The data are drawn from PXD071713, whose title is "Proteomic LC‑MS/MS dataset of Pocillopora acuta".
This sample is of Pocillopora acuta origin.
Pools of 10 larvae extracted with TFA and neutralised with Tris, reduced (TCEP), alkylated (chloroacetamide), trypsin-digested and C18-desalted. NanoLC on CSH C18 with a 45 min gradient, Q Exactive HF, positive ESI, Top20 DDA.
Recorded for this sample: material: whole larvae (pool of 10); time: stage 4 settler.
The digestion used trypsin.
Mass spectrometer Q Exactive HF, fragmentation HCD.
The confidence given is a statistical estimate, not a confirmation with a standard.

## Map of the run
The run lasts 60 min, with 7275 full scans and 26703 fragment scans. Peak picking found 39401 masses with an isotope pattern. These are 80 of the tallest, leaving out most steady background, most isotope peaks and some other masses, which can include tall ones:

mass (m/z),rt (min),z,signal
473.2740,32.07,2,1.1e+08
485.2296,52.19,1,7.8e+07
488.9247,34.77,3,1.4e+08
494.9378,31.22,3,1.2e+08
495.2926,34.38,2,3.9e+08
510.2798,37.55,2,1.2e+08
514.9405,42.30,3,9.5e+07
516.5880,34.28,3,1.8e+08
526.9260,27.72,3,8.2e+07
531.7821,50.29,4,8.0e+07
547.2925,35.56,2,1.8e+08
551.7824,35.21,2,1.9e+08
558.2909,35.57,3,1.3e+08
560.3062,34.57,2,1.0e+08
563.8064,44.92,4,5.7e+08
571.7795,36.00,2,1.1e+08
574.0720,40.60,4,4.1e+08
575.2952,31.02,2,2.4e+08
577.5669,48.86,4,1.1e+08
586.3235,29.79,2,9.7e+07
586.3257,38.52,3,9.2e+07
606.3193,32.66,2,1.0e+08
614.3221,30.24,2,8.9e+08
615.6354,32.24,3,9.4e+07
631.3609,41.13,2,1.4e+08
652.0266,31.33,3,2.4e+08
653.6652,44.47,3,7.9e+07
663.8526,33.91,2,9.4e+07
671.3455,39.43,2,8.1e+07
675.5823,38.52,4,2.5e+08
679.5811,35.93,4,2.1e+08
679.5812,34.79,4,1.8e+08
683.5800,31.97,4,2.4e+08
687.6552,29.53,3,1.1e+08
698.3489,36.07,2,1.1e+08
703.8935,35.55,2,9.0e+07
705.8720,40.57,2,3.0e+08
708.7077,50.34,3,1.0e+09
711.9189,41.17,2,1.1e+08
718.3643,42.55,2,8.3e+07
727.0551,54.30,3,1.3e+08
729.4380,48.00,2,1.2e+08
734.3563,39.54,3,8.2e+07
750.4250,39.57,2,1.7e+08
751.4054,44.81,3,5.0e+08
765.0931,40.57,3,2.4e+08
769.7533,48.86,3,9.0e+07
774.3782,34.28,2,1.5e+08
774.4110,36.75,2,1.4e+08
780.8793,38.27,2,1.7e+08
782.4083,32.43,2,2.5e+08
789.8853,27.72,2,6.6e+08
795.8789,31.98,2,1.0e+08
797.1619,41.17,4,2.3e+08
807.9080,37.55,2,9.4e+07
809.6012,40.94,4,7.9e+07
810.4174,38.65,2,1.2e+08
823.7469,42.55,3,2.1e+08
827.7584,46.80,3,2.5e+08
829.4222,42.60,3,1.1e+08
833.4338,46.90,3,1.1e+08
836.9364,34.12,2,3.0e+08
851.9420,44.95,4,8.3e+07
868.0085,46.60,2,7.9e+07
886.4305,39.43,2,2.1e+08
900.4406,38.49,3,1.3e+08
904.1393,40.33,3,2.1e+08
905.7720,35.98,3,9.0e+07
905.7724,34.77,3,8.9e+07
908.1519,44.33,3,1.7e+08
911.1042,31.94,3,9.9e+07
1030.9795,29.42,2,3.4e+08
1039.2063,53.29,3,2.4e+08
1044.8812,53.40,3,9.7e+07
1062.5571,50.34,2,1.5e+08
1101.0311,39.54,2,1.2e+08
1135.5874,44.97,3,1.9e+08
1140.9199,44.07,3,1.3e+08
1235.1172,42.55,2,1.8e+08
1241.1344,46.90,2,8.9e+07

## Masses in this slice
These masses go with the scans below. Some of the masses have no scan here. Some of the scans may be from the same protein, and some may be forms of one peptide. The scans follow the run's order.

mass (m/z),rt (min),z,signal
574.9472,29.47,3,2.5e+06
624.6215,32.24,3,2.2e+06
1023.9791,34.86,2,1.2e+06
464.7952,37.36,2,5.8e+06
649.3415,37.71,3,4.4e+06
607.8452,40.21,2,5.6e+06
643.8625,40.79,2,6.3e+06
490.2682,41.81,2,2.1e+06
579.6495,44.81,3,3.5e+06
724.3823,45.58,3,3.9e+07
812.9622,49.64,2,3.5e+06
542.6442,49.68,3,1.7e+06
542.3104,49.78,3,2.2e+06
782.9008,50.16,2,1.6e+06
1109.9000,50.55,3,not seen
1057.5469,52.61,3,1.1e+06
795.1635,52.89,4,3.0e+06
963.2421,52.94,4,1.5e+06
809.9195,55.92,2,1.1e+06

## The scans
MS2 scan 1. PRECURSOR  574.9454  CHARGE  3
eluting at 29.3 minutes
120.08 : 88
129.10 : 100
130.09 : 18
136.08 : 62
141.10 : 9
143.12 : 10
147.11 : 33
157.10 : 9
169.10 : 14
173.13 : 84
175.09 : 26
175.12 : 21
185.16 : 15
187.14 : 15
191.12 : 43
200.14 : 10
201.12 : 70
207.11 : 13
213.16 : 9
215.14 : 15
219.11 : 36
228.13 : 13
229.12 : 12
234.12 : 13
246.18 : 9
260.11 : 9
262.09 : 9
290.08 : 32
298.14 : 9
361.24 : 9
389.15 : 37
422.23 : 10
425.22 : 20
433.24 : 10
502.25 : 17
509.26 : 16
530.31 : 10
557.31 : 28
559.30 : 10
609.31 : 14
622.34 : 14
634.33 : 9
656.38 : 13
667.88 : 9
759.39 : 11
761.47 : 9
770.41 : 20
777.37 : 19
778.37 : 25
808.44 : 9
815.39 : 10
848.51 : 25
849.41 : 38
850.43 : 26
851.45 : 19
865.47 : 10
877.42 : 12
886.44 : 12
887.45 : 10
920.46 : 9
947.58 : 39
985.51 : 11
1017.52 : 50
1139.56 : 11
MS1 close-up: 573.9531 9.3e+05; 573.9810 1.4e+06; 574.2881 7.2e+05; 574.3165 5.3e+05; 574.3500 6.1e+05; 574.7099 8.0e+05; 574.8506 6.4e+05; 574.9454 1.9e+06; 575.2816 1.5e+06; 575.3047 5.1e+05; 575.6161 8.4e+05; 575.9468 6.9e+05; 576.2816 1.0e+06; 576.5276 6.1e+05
Assigned peaks:
- 147.11: y1 +K
- 425.22: y7^2
- 920.46: y8 +A
- 1017.52: y9 +P
- 509.26: y9^2
- 502.25: y13^3
- 219.11: b2 +AF
- 129.10: y1-H2O
- 130.09: y1-NH3
- 191.12: a2
- 389.15: internal VC(cam)E
- 120.08: immonium F
- 136.08: immonium Y
Candidate sequences: {"AFVC(cam)EVPAPGHTFYK": "90%"}
From: Uncharacterized protein (PMEA_00034785, A0AAU9W7U9, Pocillopora meandrina)

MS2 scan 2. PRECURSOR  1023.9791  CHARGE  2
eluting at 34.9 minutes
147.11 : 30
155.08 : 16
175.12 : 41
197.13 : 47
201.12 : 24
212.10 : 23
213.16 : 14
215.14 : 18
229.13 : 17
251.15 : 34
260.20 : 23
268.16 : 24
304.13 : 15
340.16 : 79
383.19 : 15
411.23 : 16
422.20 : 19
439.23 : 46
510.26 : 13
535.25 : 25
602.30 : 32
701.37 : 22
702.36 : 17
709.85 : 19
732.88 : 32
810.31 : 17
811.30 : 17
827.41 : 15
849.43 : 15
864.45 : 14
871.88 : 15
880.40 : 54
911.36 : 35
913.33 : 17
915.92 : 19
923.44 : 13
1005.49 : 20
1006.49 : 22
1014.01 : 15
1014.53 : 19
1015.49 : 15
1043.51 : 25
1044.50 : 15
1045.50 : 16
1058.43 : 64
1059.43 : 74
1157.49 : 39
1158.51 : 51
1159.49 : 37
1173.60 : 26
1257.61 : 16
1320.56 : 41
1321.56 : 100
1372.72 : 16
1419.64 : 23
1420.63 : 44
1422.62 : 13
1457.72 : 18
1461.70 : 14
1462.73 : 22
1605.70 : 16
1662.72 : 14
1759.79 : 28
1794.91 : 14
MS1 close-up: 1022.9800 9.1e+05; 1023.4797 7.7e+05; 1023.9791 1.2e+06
Assigned peaks:
- 147.11: y1 +K
- 260.20: y2 +L
- 535.25: y4 +C(cam)D
- 810.31: y6 +C(cam)D
- 911.36: y7 +T
- 1058.43: y8 +F
- 1157.49: y9 +V
- 1320.56: y10 +Y
- 1419.64: y11 +V
- 1605.70: y13 +GQ(deam)
- 1662.72: y14 +G
- 1759.79: y15 +P
- 880.40: y15^2
- 915.92: y16^2 +A
- 215.14: b2 +IT
- 871.88: y15-NH3^2
- 197.13: b2-H2O
- 268.16: b3-H2O
- 212.10: internal PGG
- 1059.43: y8 13C
- 1158.51: y9 13C
- 1321.56: y10 13C
Candidate sequences: {"ITAPGGQ(deam)VYVFTC(cam)DC(cam)DLK as its M+2 isotope": "90%"}
From: Uncharacterized protein (PMEA_00034785, A0AAU9W7U9, Pocillopora meandrina)

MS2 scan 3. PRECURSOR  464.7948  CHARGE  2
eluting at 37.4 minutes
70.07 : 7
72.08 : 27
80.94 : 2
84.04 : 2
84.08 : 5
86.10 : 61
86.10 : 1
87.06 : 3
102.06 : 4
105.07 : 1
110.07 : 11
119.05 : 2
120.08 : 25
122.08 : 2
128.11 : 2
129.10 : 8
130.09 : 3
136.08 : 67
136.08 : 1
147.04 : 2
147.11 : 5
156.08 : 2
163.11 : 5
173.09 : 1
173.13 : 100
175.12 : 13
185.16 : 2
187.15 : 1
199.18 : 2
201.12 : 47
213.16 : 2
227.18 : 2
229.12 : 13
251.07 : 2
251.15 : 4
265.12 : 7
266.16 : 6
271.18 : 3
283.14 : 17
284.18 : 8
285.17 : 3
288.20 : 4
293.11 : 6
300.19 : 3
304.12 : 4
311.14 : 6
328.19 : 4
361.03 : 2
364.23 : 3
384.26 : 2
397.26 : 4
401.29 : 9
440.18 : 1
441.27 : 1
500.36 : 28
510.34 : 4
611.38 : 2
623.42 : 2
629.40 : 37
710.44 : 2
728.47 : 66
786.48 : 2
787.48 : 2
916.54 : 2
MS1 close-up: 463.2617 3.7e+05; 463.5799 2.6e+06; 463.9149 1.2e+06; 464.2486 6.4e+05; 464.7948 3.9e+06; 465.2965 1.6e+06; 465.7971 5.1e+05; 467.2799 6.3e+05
Assigned peaks:
- 175.12: y1 +R
- 288.20: y2 +L
- 401.29: y3 +I
- 500.36: y4 +V
- 629.40: y5 +E
- 728.47: y6 +V
- 201.12: b2 +SI
- 300.19: b3 +V
- 271.18: y2-NH3
- 384.26: y3-NH3
- 611.38: y5-H2O
- 173.13: a2
- 185.16: internal IV-CO
- 199.18: internal IL-CO
- 213.16: internal IV
- 227.18: internal IL
- 229.12: internal VE
- 328.19: internal VEV
- 441.27: internal IVEV
- 72.08: immonium V
- 84.04: immonium E-H2O
- 86.10: immonium L/I
- 102.06: immonium E
Candidate sequences: {"SIVEVILR": "99%"}
From: Uncharacterized protein (PMEA_00034785, A0AAU9W7U9, Pocillopora meandrina)
Apparently also in the isolation window: YFYEYILLHK, 3+, precursor 463.58. Ions: y1 147.11, b2 311.14, y3 397.26, y4 510.34, y5 623.42, y6 786.48

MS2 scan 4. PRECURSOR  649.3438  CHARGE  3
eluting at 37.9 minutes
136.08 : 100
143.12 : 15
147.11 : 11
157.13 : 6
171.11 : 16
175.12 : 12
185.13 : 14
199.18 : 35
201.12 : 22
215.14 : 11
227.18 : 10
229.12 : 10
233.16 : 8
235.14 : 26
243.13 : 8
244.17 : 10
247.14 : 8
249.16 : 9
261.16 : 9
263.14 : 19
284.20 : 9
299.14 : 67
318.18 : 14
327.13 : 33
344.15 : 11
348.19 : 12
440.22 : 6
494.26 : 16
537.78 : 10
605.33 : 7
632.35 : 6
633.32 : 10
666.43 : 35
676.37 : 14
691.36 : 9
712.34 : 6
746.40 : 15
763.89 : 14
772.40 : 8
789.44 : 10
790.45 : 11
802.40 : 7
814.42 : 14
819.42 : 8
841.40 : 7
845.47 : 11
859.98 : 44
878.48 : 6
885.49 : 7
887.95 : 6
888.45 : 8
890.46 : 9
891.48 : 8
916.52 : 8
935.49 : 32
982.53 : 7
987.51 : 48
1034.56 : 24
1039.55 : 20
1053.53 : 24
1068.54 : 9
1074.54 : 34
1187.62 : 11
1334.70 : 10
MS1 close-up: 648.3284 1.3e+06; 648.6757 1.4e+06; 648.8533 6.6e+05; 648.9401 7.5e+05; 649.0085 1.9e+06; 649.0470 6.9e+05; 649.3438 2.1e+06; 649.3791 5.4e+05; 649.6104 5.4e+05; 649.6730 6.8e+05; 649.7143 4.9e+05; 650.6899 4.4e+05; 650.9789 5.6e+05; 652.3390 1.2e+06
Assigned peaks:
- 147.11: y1 +K
- 691.36: y6
- 819.42: y7 +Q
- 890.46: y8 +A
- 987.51: y9 +P
- 494.26: y9^2
- 1074.54: y10 +S
- 537.78: y10^2
- 1187.62: y11 +L
- 1334.70: y12 +F
- 327.13: b2 +YY
- 440.22: b3 +I
- 802.40: y7-NH3
- 299.14: a2
- 284.20: internal IAV
- 318.18: internal AVF
- 348.19: internal YIA
- 136.08: immonium Y
Candidate sequences: {"YYIAVFLSPAQSDDKVK as its M+2 isotope": "99%"}
From: Uncharacterized protein (PMEA_00034785, A0AAU9W7U9, Pocillopora meandrina)

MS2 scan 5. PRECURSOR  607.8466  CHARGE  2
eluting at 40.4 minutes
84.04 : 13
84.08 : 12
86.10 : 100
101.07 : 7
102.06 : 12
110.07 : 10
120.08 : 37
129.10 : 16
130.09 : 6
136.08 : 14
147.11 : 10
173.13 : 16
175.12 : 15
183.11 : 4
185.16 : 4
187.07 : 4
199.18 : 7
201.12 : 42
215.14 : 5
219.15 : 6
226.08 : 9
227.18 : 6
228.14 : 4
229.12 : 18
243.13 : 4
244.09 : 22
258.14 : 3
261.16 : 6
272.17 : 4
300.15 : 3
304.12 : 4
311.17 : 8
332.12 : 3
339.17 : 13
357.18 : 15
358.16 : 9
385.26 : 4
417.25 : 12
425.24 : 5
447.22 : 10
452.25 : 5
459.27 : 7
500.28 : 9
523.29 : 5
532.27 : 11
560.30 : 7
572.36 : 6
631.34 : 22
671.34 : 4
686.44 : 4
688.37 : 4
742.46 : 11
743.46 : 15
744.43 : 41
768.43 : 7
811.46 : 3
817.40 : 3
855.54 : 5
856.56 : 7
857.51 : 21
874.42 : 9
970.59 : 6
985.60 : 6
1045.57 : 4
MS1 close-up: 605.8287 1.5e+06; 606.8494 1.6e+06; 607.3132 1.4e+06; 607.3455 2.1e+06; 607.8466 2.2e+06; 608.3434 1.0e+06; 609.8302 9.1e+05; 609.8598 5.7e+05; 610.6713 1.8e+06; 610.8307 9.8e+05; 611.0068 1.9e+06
Assigned peaks:
- 175.12: y1 +R
- 417.25: y3 +LE
- 532.27: y4 +D
- 631.34: y5 +V
- 744.43: y6 +L
- 857.51: y7 +L
- 970.59: y8 +L
- 244.09: b2 +EN
- 357.18: b3 +L
- 226.08: b2-H2O
- 339.17: b3-H2O
- 452.25: b4-H2O
- 102.06: a1
- 199.18: internal LL-CO
- 215.14: internal LE-CO
- 227.18: internal LL
- 228.14: internal NL
- 243.13: internal LE
- 84.04: immonium E-H2O
- 86.10: immonium L/I
Candidate sequences: {"ENLLLVDLER as its M+1 isotope": "90%"}
Apparently also in the isolation window: DIELGLIVQGR, 2+, precursor 606.85. Ions: b2 229.12, b3 358.16, y4 459.27, y7 742.46, y8 855.54

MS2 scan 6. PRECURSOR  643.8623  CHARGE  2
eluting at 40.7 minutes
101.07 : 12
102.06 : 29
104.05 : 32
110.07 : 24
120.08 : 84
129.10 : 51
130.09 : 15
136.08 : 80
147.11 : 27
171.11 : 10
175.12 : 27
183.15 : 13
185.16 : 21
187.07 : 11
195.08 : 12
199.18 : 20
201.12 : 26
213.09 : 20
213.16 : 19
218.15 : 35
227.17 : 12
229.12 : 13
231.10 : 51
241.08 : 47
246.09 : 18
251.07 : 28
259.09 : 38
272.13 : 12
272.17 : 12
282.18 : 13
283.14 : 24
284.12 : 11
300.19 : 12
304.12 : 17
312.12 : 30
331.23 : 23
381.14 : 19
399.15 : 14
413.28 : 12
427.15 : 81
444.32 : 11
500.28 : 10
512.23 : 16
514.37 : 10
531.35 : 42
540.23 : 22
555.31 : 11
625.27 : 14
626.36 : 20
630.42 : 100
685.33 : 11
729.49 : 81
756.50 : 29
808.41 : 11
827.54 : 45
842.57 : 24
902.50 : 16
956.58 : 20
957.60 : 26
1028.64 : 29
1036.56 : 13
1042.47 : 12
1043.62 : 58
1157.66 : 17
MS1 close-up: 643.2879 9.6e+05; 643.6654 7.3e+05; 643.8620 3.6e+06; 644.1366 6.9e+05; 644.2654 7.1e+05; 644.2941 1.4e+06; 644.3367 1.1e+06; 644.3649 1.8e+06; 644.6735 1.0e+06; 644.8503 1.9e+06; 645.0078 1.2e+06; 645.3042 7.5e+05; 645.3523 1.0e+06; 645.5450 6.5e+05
Assigned peaks:
- 147.11: y1 +K
- 218.15: y2 +A
- 331.23: y3 +I
- 444.32: y4 +L
- 531.35: y5 +S
- 630.42: y6 +V
- 729.49: y7 +V
- 842.57: y8 +L
- 957.60: y9 +D
- 1028.64: y10 +A
- 259.09: b2 +EE
- 129.10: y1-H2O
- 130.09: y1-NH3
- 201.12: y2-NH3
- 413.28: y8-NH3^2
- 241.08: b2-H2O
- 312.12: b3-H2O
- 427.15: b4-H2O
- 540.23: b5-H2O
- 102.06: a1
- 231.10: a2
- 185.16: internal LV-CO
- 187.07: internal AD
- 199.18: internal LI-CO
- 213.16: internal LV
- 227.17: internal LI
- 229.12: internal DL
- 282.18: internal VSL-H2O
- 300.19: internal VSL
Candidate sequences: {"EEADLVVSLIAK": "99%"}
From: Uncharacterized protein (PMEA_00034785, A0AAU9W7U9, Pocillopora meandrina)

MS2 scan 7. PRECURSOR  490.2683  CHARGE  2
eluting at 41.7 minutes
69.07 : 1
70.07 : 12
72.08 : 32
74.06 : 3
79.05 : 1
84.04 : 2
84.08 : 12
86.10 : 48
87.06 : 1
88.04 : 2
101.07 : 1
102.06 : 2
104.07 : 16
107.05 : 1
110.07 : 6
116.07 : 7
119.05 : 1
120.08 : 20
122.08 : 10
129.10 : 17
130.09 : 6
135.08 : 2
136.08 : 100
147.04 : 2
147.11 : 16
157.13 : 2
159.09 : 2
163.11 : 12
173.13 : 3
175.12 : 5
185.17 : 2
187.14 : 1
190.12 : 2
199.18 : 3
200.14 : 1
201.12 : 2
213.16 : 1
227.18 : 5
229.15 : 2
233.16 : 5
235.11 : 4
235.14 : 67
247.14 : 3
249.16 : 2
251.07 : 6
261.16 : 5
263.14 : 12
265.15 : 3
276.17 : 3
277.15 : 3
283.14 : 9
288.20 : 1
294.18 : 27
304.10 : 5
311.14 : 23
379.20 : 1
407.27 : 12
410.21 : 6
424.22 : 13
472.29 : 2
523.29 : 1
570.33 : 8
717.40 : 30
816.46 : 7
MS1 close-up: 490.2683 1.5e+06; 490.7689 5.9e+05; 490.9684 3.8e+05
Assigned peaks:
- 147.11: y1 +K
- 294.18: y2 +F
- 407.27: y3 +L
- 570.33: y4 +Y
- 717.40: y5 +F
- 816.46: y6 +V
- 263.14: b2 +YV
- 410.21: b3 +F
- 129.10: y1-H2O
- 130.09: y1-NH3
- 276.17: y2-H2O
- 277.15: y2-NH3
- 235.14: a2
- 233.16: internal LF-CO
- 247.14: internal VF
- 261.16: internal LF
- 283.14: internal FY-CO
- 311.14: internal FY
- 424.22: internal FYL
- 523.29: internal VFYL
- 72.08: immonium V
- 84.08: immonium K-NH3
- 86.10: immonium L/I
- 120.08: immonium F
- 136.08: immonium Y
Candidate sequences: {"YVFYLFK": "99%"}
From: Twinfilin (PMEA_00027848, A0AAU9XQY0, Pocillopora meandrina)

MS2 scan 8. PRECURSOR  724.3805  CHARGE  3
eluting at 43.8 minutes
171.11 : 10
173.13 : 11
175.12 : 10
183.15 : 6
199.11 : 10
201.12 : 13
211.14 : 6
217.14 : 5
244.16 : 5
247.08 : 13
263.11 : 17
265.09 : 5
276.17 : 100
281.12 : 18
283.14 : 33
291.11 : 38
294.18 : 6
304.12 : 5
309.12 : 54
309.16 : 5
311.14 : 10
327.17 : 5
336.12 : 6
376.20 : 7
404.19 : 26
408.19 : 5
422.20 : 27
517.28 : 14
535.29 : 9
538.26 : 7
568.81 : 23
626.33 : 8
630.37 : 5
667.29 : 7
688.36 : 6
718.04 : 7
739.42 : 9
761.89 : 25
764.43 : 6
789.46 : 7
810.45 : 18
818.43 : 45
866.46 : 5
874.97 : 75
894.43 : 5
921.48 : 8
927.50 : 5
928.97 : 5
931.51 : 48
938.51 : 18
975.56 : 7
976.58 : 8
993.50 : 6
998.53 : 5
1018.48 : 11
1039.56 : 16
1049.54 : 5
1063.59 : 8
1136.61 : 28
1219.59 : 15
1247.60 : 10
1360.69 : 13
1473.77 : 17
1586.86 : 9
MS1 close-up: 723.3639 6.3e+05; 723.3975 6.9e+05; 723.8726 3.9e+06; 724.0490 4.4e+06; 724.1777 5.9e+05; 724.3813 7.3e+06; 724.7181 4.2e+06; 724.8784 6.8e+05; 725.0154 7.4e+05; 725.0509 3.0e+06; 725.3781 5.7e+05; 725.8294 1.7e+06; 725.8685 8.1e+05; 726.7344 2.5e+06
Assigned peaks:
- 175.12: y1 +R
- 1018.48: y7
- 928.97: y14^2
- 201.12: b2 +SI
- 173.13: a2
- 718.04: prec-H2O^3
Candidate sequences: {"SILPLLEEKEPC(cam)YIFYR as its M+1 isotope": "40%", "other": "60%"}
From: Twinfilin (PMEA_00027848, A0AAU9XQY0, Pocillopora meandrina), if the peptide is right

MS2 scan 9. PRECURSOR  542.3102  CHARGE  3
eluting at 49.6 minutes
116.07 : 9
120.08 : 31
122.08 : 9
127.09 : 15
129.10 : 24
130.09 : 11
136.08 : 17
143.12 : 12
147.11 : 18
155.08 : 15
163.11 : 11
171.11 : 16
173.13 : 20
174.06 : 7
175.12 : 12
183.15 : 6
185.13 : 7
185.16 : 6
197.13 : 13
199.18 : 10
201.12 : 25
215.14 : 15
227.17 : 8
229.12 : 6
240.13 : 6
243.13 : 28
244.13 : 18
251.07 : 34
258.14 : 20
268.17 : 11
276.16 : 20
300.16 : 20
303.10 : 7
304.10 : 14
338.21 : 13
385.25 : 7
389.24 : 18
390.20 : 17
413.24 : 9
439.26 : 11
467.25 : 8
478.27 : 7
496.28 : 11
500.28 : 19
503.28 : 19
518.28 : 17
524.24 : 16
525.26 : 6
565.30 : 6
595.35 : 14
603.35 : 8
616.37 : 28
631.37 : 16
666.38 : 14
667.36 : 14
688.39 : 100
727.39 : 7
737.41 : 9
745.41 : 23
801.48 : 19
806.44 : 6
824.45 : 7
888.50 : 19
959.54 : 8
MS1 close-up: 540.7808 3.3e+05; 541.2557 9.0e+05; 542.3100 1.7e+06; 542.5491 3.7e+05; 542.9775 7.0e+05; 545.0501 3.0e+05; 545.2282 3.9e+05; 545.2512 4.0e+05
Assigned peaks:
- 147.11: y1 +K
- 276.16: y2 +E
- 389.24: y3 +I
- 518.28: y4 +E
- 631.37: y5 +L
- 688.39: y6 +G
- 801.48: y7 +L
- 888.50: y8 +S
- 959.54: y9 +A
- 155.08: b2 +GP
- 268.17: b3 +L
- 496.28: b5 +LD
- 595.35: b6 +V
- 666.38: b7 +A
- 737.41: b8 +A
- 824.45: b9 +S
- 129.10: y1-H2O
- 130.09: y1-NH3
- 258.14: y2-H2O
- 478.27: b5-H2O
- 806.44: b9-H2O
- 127.09: a2
- 143.12: internal VA-CO
- 171.11: internal VA
- 173.13: internal SL-CO
- 199.18: internal LL-CO
- 201.12: internal SL
- 215.14: internal LE-CO
- 227.17: internal LL
- 229.12: internal LD
- 243.13: internal LE
- 300.16: internal GLE
- 413.24: internal LGLE
- 439.26: internal PLLD
Candidate sequences: {"GPLLDVAASLGLEIEK": "99%"}
From: Twinfilin (PMEA_00027848, A0AAU9XQY0, Pocillopora meandrina)

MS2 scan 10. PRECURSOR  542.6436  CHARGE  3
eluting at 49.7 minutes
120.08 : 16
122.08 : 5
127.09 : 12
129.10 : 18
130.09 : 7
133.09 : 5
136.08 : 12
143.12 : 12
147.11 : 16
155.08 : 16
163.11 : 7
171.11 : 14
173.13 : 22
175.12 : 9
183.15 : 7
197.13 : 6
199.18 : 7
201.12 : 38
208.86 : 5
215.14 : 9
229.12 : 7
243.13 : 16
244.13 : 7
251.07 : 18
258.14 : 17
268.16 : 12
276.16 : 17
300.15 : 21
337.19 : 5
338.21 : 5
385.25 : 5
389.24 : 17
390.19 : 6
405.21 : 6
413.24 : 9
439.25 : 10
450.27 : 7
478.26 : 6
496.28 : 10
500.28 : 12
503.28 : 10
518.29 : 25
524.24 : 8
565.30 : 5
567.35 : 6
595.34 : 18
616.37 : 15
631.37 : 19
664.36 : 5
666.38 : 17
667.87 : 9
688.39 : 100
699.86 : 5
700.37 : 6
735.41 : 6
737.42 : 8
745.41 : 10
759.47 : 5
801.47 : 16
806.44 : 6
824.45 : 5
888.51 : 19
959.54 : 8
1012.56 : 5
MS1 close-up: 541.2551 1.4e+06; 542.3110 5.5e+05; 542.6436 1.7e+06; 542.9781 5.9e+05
Assigned peaks:
- 147.11: y1 +K
- 276.16: y2 +E
- 389.24: y3 +I
- 518.29: y4 +E
- 631.37: y5 +L
- 688.39: y6 +G
- 801.47: y7 +L
- 888.51: y8 +S
- 959.54: y9 +A
- 155.08: b2 +GP
- 268.16: b3 +L
- 496.28: b5 +LD
- 595.34: b6 +V
- 666.38: b7 +A
- 737.42: b8 +A
- 824.45: b9 +S
- 129.10: y1-H2O
- 130.09: y1-NH3
- 258.14: y2-H2O
- 500.28: y4-H2O
- 1012.56: y10-H2O
- 478.26: b5-H2O
- 806.44: b9-H2O
- 127.09: a2
- 567.35: a6
- 143.12: internal VA-CO
- 171.11: internal VA
- 173.13: internal SL-CO
- 201.12: internal SL
- 215.14: internal LE-CO
- 229.12: internal LD
- 243.13: internal LE
- 300.15: internal GLE
- 413.24: internal LGLE
- 439.25: internal PLLD
Candidate sequences: {"GPLLDVAASLGLEIEK as its M+1 isotope": "99%"}
From: Twinfilin (PMEA_00027848, A0AAU9XQY0, Pocillopora meandrina)

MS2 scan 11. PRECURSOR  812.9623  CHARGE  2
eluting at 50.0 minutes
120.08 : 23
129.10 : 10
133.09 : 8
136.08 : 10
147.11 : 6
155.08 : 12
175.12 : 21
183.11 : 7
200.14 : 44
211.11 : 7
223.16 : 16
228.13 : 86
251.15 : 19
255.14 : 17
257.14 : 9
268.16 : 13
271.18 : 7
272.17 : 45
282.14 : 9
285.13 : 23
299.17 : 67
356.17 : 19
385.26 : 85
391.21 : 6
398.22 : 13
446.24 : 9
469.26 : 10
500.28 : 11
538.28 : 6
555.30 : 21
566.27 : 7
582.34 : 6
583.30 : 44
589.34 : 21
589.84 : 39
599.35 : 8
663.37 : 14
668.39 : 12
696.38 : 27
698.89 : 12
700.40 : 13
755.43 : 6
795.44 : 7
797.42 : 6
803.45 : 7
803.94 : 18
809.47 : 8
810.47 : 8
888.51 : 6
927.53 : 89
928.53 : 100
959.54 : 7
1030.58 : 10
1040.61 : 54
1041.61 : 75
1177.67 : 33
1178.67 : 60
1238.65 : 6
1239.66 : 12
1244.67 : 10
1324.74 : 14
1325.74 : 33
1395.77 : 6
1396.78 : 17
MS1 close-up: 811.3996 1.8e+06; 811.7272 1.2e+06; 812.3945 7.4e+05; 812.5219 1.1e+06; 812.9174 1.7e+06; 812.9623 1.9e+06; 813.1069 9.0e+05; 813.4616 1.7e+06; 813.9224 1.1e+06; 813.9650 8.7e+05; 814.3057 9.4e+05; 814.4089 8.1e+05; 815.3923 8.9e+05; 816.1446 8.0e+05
The same neutral mass as scan 9, at another charge and at about the same time. The peaks in common include that scan's b2, b3, y1, y8 and y9.
Assigned peaks:
- 147.11: y1 +K
- 888.51: y8
- 959.54: y9 +A
- 1030.58: y10 +A
- 1244.67: y12 +DV
- 155.08: b2 +GP
- 268.16: b3 +L
- 129.10: y1-H2O
Candidate sequences: {"GPLLDVAASLGLEIEK": "90%"}
From: Twinfilin (PMEA_00027848, A0AAU9XQY0, Pocillopora meandrina)

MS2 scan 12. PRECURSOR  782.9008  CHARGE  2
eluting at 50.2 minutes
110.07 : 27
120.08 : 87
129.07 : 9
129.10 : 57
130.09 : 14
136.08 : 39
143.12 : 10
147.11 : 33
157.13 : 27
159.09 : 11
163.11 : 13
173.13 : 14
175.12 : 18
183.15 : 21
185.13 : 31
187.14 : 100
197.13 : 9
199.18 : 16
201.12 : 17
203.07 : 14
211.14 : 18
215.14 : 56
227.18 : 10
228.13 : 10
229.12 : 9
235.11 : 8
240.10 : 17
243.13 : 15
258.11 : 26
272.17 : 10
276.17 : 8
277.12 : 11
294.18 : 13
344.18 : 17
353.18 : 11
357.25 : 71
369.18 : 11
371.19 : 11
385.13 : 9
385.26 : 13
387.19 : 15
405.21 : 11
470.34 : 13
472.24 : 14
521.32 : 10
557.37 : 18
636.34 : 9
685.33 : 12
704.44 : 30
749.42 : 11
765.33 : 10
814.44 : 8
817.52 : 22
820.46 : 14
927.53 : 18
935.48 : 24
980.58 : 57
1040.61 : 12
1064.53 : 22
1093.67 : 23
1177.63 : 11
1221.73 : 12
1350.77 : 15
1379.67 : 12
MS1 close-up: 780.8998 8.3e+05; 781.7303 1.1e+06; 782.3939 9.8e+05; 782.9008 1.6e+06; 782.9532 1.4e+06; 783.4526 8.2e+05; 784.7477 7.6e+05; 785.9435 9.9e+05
Assigned peaks:
- 147.11: y1 +K
- 294.18: y2 +F
- 636.34: y5 +DNI
- 749.42: y6 +L
- 820.46: y7 +A
- 935.48: y8 +D
- 1064.53: y9 +E
- 1379.67: y12 +SDL
- 185.13: b2 +LA
- 387.19: b4 +SD
- 129.10: y1-H2O
- 130.09: y1-NH3
- 276.17: y2-H2O
- 369.18: b4-H2O
- 157.13: a2
- 120.08: immonium F
Candidate sequences: {"LASDLEDALDNIFK as its M+1 isotope": "99%"}
From: SEA domain-containing protein (PMEA_00009563, A0AAU9WRV7, Pocillopora meandrina)

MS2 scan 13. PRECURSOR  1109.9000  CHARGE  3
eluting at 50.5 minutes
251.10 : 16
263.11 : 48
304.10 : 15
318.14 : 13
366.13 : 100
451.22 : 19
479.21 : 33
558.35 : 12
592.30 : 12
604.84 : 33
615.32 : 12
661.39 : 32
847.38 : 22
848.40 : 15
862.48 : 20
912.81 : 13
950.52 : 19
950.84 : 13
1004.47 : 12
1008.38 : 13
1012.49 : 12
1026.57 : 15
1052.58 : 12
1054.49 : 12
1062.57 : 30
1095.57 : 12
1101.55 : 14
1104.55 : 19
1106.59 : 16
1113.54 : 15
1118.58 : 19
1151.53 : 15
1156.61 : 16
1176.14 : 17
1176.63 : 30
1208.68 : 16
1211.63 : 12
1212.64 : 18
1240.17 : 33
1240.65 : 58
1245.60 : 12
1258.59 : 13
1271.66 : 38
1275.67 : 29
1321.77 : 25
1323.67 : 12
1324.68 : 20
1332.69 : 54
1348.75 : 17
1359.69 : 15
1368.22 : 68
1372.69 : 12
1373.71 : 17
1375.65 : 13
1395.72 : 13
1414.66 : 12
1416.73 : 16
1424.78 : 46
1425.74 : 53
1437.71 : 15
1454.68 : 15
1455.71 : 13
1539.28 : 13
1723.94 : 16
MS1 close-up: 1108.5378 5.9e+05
Assigned peaks:
- 558.35: y4
- 1208.68: y10
- 604.84: y10^2
- 1321.77: y11 +L
- 661.39: y11^2
- 1723.94: y15
- 862.48: y15^2
- 1176.14: y20^2
- 1211.63: y21^2 +A
- 1240.17: y22^2 +G
- 1275.67: y23^2 +A
- 1332.69: y24^2 +N
- 1368.22: y25^2 +A
- 1424.78: y26^2 +L
- 251.10: b2 +SY
- 366.13: b3 +D
- 479.21: b4 +I
- 592.30: b5 +L
- 1113.54: b11
- 1375.65: b13 +YV
- 1323.67: y24-H2O^2
- 1359.69: y25-NH3^2
- 1258.59: b12-H2O
- 451.22: a4
Candidate sequences: {"SYDILANAGAHYVIDSISDLPPVIEDINRR as its M+1 isotope": "90%"}
From: Phosphonoacetaldehyde hydrolase (pdam_00006438, A0A3M6UY30, Pocillopora damicornis)

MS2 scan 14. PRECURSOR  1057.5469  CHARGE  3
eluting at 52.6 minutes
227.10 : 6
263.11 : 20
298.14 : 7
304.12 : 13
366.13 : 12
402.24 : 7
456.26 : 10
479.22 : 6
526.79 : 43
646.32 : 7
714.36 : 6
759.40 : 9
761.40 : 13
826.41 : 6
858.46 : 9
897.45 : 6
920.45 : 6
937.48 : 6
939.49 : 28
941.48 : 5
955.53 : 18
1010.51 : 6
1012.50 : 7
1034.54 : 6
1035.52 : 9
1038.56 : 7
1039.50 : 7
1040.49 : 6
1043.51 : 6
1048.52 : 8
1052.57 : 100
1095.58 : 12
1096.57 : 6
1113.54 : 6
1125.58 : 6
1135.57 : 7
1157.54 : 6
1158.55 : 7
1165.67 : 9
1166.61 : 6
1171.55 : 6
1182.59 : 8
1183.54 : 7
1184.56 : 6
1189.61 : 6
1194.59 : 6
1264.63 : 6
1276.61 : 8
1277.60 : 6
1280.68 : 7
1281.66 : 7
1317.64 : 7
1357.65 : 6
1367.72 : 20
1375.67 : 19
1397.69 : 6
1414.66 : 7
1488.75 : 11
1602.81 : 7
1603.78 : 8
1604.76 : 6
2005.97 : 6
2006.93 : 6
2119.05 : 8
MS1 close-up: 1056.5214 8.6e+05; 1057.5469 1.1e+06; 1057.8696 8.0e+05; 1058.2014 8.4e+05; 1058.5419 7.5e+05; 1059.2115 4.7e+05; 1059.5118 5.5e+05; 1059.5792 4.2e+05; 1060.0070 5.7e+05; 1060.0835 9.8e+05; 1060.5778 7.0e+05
Assigned peaks:
- 402.24: y3 +INR
- 646.32: y5 +ED
- 759.40: y6 +I
- 858.46: y7 +V
- 955.53: y8 +P
- 1052.57: y9 +P
- 526.79: y9^2
- 1165.67: y10 +L
- 1280.68: y11 +D
- 1367.72: y12 +S
- 366.13: b3 +SYD
- 479.22: b4 +I
- 1113.54: b11
- 1276.61: b12 +Y
- 1375.67: b13 +V
- 1488.75: b14 +I
- 1603.78: b15 +D
- 2005.97: b19
- 2119.05: b20 +L
- 939.49: y17-NH3^2
- 1281.66: y24-NH3^2
- 1357.65: b13-H2O
Candidate sequences: {"SYDILANAGAHYVIDSISDLPPVIEDINR": "90%"}
From: Phosphonoacetaldehyde hydrolase (pdam_00006438, A0A3M6UY30, Pocillopora damicornis)

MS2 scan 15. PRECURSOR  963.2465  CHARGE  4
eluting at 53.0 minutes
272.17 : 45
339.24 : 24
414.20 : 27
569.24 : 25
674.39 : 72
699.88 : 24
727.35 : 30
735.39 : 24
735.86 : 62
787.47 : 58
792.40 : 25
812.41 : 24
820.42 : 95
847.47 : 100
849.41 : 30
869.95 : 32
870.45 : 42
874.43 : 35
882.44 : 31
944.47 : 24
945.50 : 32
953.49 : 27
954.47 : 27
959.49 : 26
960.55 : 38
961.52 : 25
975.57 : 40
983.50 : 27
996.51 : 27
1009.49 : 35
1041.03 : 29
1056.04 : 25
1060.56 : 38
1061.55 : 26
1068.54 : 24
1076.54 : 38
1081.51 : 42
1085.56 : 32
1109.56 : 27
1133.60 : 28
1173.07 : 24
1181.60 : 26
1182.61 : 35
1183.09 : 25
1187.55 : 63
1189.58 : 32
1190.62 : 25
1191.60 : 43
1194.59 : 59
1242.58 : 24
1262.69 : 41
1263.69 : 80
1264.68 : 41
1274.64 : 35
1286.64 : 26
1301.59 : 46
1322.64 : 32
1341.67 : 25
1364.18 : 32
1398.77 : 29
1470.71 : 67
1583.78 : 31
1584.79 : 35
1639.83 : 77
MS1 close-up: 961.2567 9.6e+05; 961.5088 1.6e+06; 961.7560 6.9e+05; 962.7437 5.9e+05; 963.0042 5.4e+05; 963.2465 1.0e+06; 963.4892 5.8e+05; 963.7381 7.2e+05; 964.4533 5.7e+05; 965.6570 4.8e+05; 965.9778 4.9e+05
Assigned peaks:
- 874.43: y7
- 1187.55: y10 +PTD
- 1301.59: y11 +N
- 1639.83: y14 +PLK
- 820.42: y14^2
- 869.95: y15^2 +V
- 983.50: y17^2 +NL
- 1041.03: y18^2 +D
- 1076.54: y19^2 +A
- 727.35: b6
- 1081.51: b9 +PQE
- 1194.59: b10 +I
- 1341.67: b11 +F
- 1470.71: b12 +E
- 735.86: b12^2
- 1583.78: b13 +I
- 792.40: b13^2
- 339.24: internal PLK
- 414.20: internal IADN
- 870.45: y15^2 13C
- 1584.79: b13 13C
Candidate sequences: {"SFLQNHPQEIFEIIADNLVPLKNPTDDENQQLK as its M+2 isotope": "90%"}
From: Potassium channel domain-containing protein (PMEA_00009223, A0AAU9WP17, Pocillopora meandrina)

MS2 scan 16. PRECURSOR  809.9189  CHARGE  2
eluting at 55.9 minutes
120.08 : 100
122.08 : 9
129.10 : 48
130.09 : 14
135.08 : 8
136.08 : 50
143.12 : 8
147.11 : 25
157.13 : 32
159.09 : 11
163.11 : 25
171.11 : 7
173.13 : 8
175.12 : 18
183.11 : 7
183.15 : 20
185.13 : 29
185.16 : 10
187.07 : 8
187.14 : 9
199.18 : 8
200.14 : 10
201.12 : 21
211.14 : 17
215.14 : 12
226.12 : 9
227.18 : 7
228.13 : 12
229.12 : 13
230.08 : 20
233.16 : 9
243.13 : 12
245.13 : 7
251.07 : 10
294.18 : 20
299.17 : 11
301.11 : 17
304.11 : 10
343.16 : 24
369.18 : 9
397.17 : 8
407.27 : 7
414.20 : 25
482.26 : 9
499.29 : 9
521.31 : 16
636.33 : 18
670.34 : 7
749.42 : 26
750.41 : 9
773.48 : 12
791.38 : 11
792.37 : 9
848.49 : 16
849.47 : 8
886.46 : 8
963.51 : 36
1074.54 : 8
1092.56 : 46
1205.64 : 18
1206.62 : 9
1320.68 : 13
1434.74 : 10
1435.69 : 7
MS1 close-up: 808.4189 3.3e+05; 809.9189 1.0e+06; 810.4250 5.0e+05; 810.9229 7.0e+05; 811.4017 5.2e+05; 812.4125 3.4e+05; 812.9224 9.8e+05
Assigned peaks:
- 147.11: y1 +K
- 294.18: y2 +F
- 407.27: y3 +I
- 521.31: y4 +N
- 636.33: y5 +D
- 749.42: y6 +L
- 848.49: y7 +V
- 963.51: y8 +D
- 482.26: y8^2
- 1092.56: y9 +E
- 1205.64: y10 +L
- 1320.68: y11 +D
- 185.13: b2 +LA
- 299.17: b3 +N
- 414.20: b4 +D
- 129.10: y1-H2O
- 130.09: y1-NH3
- 1074.54: y9-H2O
- 397.17: b4-NH3
- 157.13: a2
- 200.14: internal NI-CO
- 201.12: internal DL-CO
- 215.14: internal LE-CO
- 228.13: internal NI
- 229.12: internal DL
- 230.08: internal ND
- 243.13: internal LE
- 301.11: internal AND
- 343.16: internal NDL
- 120.08: immonium F
Candidate sequences: {"LANDLEDVLDNIFK": "99%"}
From: SEA domain-containing protein (PMEA_00009563, A0AAU9WRV7, Pocillopora meandrina)

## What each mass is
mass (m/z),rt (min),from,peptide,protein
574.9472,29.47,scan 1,AFVC(cam)EVPAPGHTFYK,Uncharacterized protein (A0AAU9W7U9)
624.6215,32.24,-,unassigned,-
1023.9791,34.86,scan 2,ITAPGGQ(deam)VYVFTC(cam)DC(cam)DLK as its M+2 isotope,Uncharacterized protein (A0AAU9W7U9)
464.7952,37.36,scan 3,SIVEVILR,Uncharacterized protein (A0AAU9W7U9)
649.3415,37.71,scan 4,YYIAVFLSPAQSDDKVK as its M+2 isotope,Uncharacterized protein (A0AAU9W7U9)
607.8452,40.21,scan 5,ENLLLVDLER as its M+1 isotope,-
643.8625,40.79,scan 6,EEADLVVSLIAK,Uncharacterized protein (A0AAU9W7U9)
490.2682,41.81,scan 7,YVFYLFK,Twinfilin (A0AAU9XQY0)
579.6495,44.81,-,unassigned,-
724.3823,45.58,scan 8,SILPLLEEKEPC(cam)YIFYR as its M+1 isotope (only a guess),"Twinfilin (A0AAU9XQY0), if the peptide is right"
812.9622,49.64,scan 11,GPLLDVAASLGLEIEK,Twinfilin (A0AAU9XQY0)
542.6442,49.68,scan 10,GPLLDVAASLGLEIEK as its M+1 isotope,Twinfilin (A0AAU9XQY0)
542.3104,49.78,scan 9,GPLLDVAASLGLEIEK,Twinfilin (A0AAU9XQY0)
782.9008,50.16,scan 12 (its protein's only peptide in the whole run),LASDLEDALDNIFK as its M+1 isotope,SEA domain-containing protein (A0AAU9WRV7) (rests on one peptide)
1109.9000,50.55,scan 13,SYDILANAGAHYVIDSISDLPPVIEDINRR as its M+1 isotope,Phosphonoacetaldehyde hydrolase (A0A3M6UY30)
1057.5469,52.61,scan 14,SYDILANAGAHYVIDSISDLPPVIEDINR,Phosphonoacetaldehyde hydrolase (A0A3M6UY30)
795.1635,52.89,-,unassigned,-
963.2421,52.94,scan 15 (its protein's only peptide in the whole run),SFLQNHPQEIFEIIADNLVPLKNPTDDENQQLK as its M+2 isotope,Potassium channel domain-containing protein (A0AAU9WP17) (rests on one peptide)
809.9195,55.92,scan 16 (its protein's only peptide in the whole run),LANDLEDVLDNIFK,SEA domain-containing protein (A0AAU9WRV7) (rests on one peptide)

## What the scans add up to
- Scans 1, 2, 3, 4 and 6: 5 peptides of Uncharacterized protein (PMEA_00034785, A0AAU9W7U9, Pocillopora meandrina). These scans cover residues 92-109, 730-746, 810-821, 888-902 and 978-985 of its 1128 residues.
- Scans 7, 9, 10 and 11: 2 peptides of Twinfilin (PMEA_00027848, A0AAU9XQY0, Pocillopora meandrina). These scans cover residues 237-243 and 278-293 of its 346 residues. Scan 8 may belong here too.
- Scans 12 and 16: 2 peptides of SEA domain-containing protein (PMEA_00009563, A0AAU9WRV7, Pocillopora meandrina). These scans cover residues 465-478 and 882-895 of its 1066 residues.
- Scans 13 and 14: 2 peptides of Phosphonoacetaldehyde hydrolase (pdam_00006438, A0A3M6UY30, Pocillopora damicornis). These scans cover residues 296-325 of its 332 residues.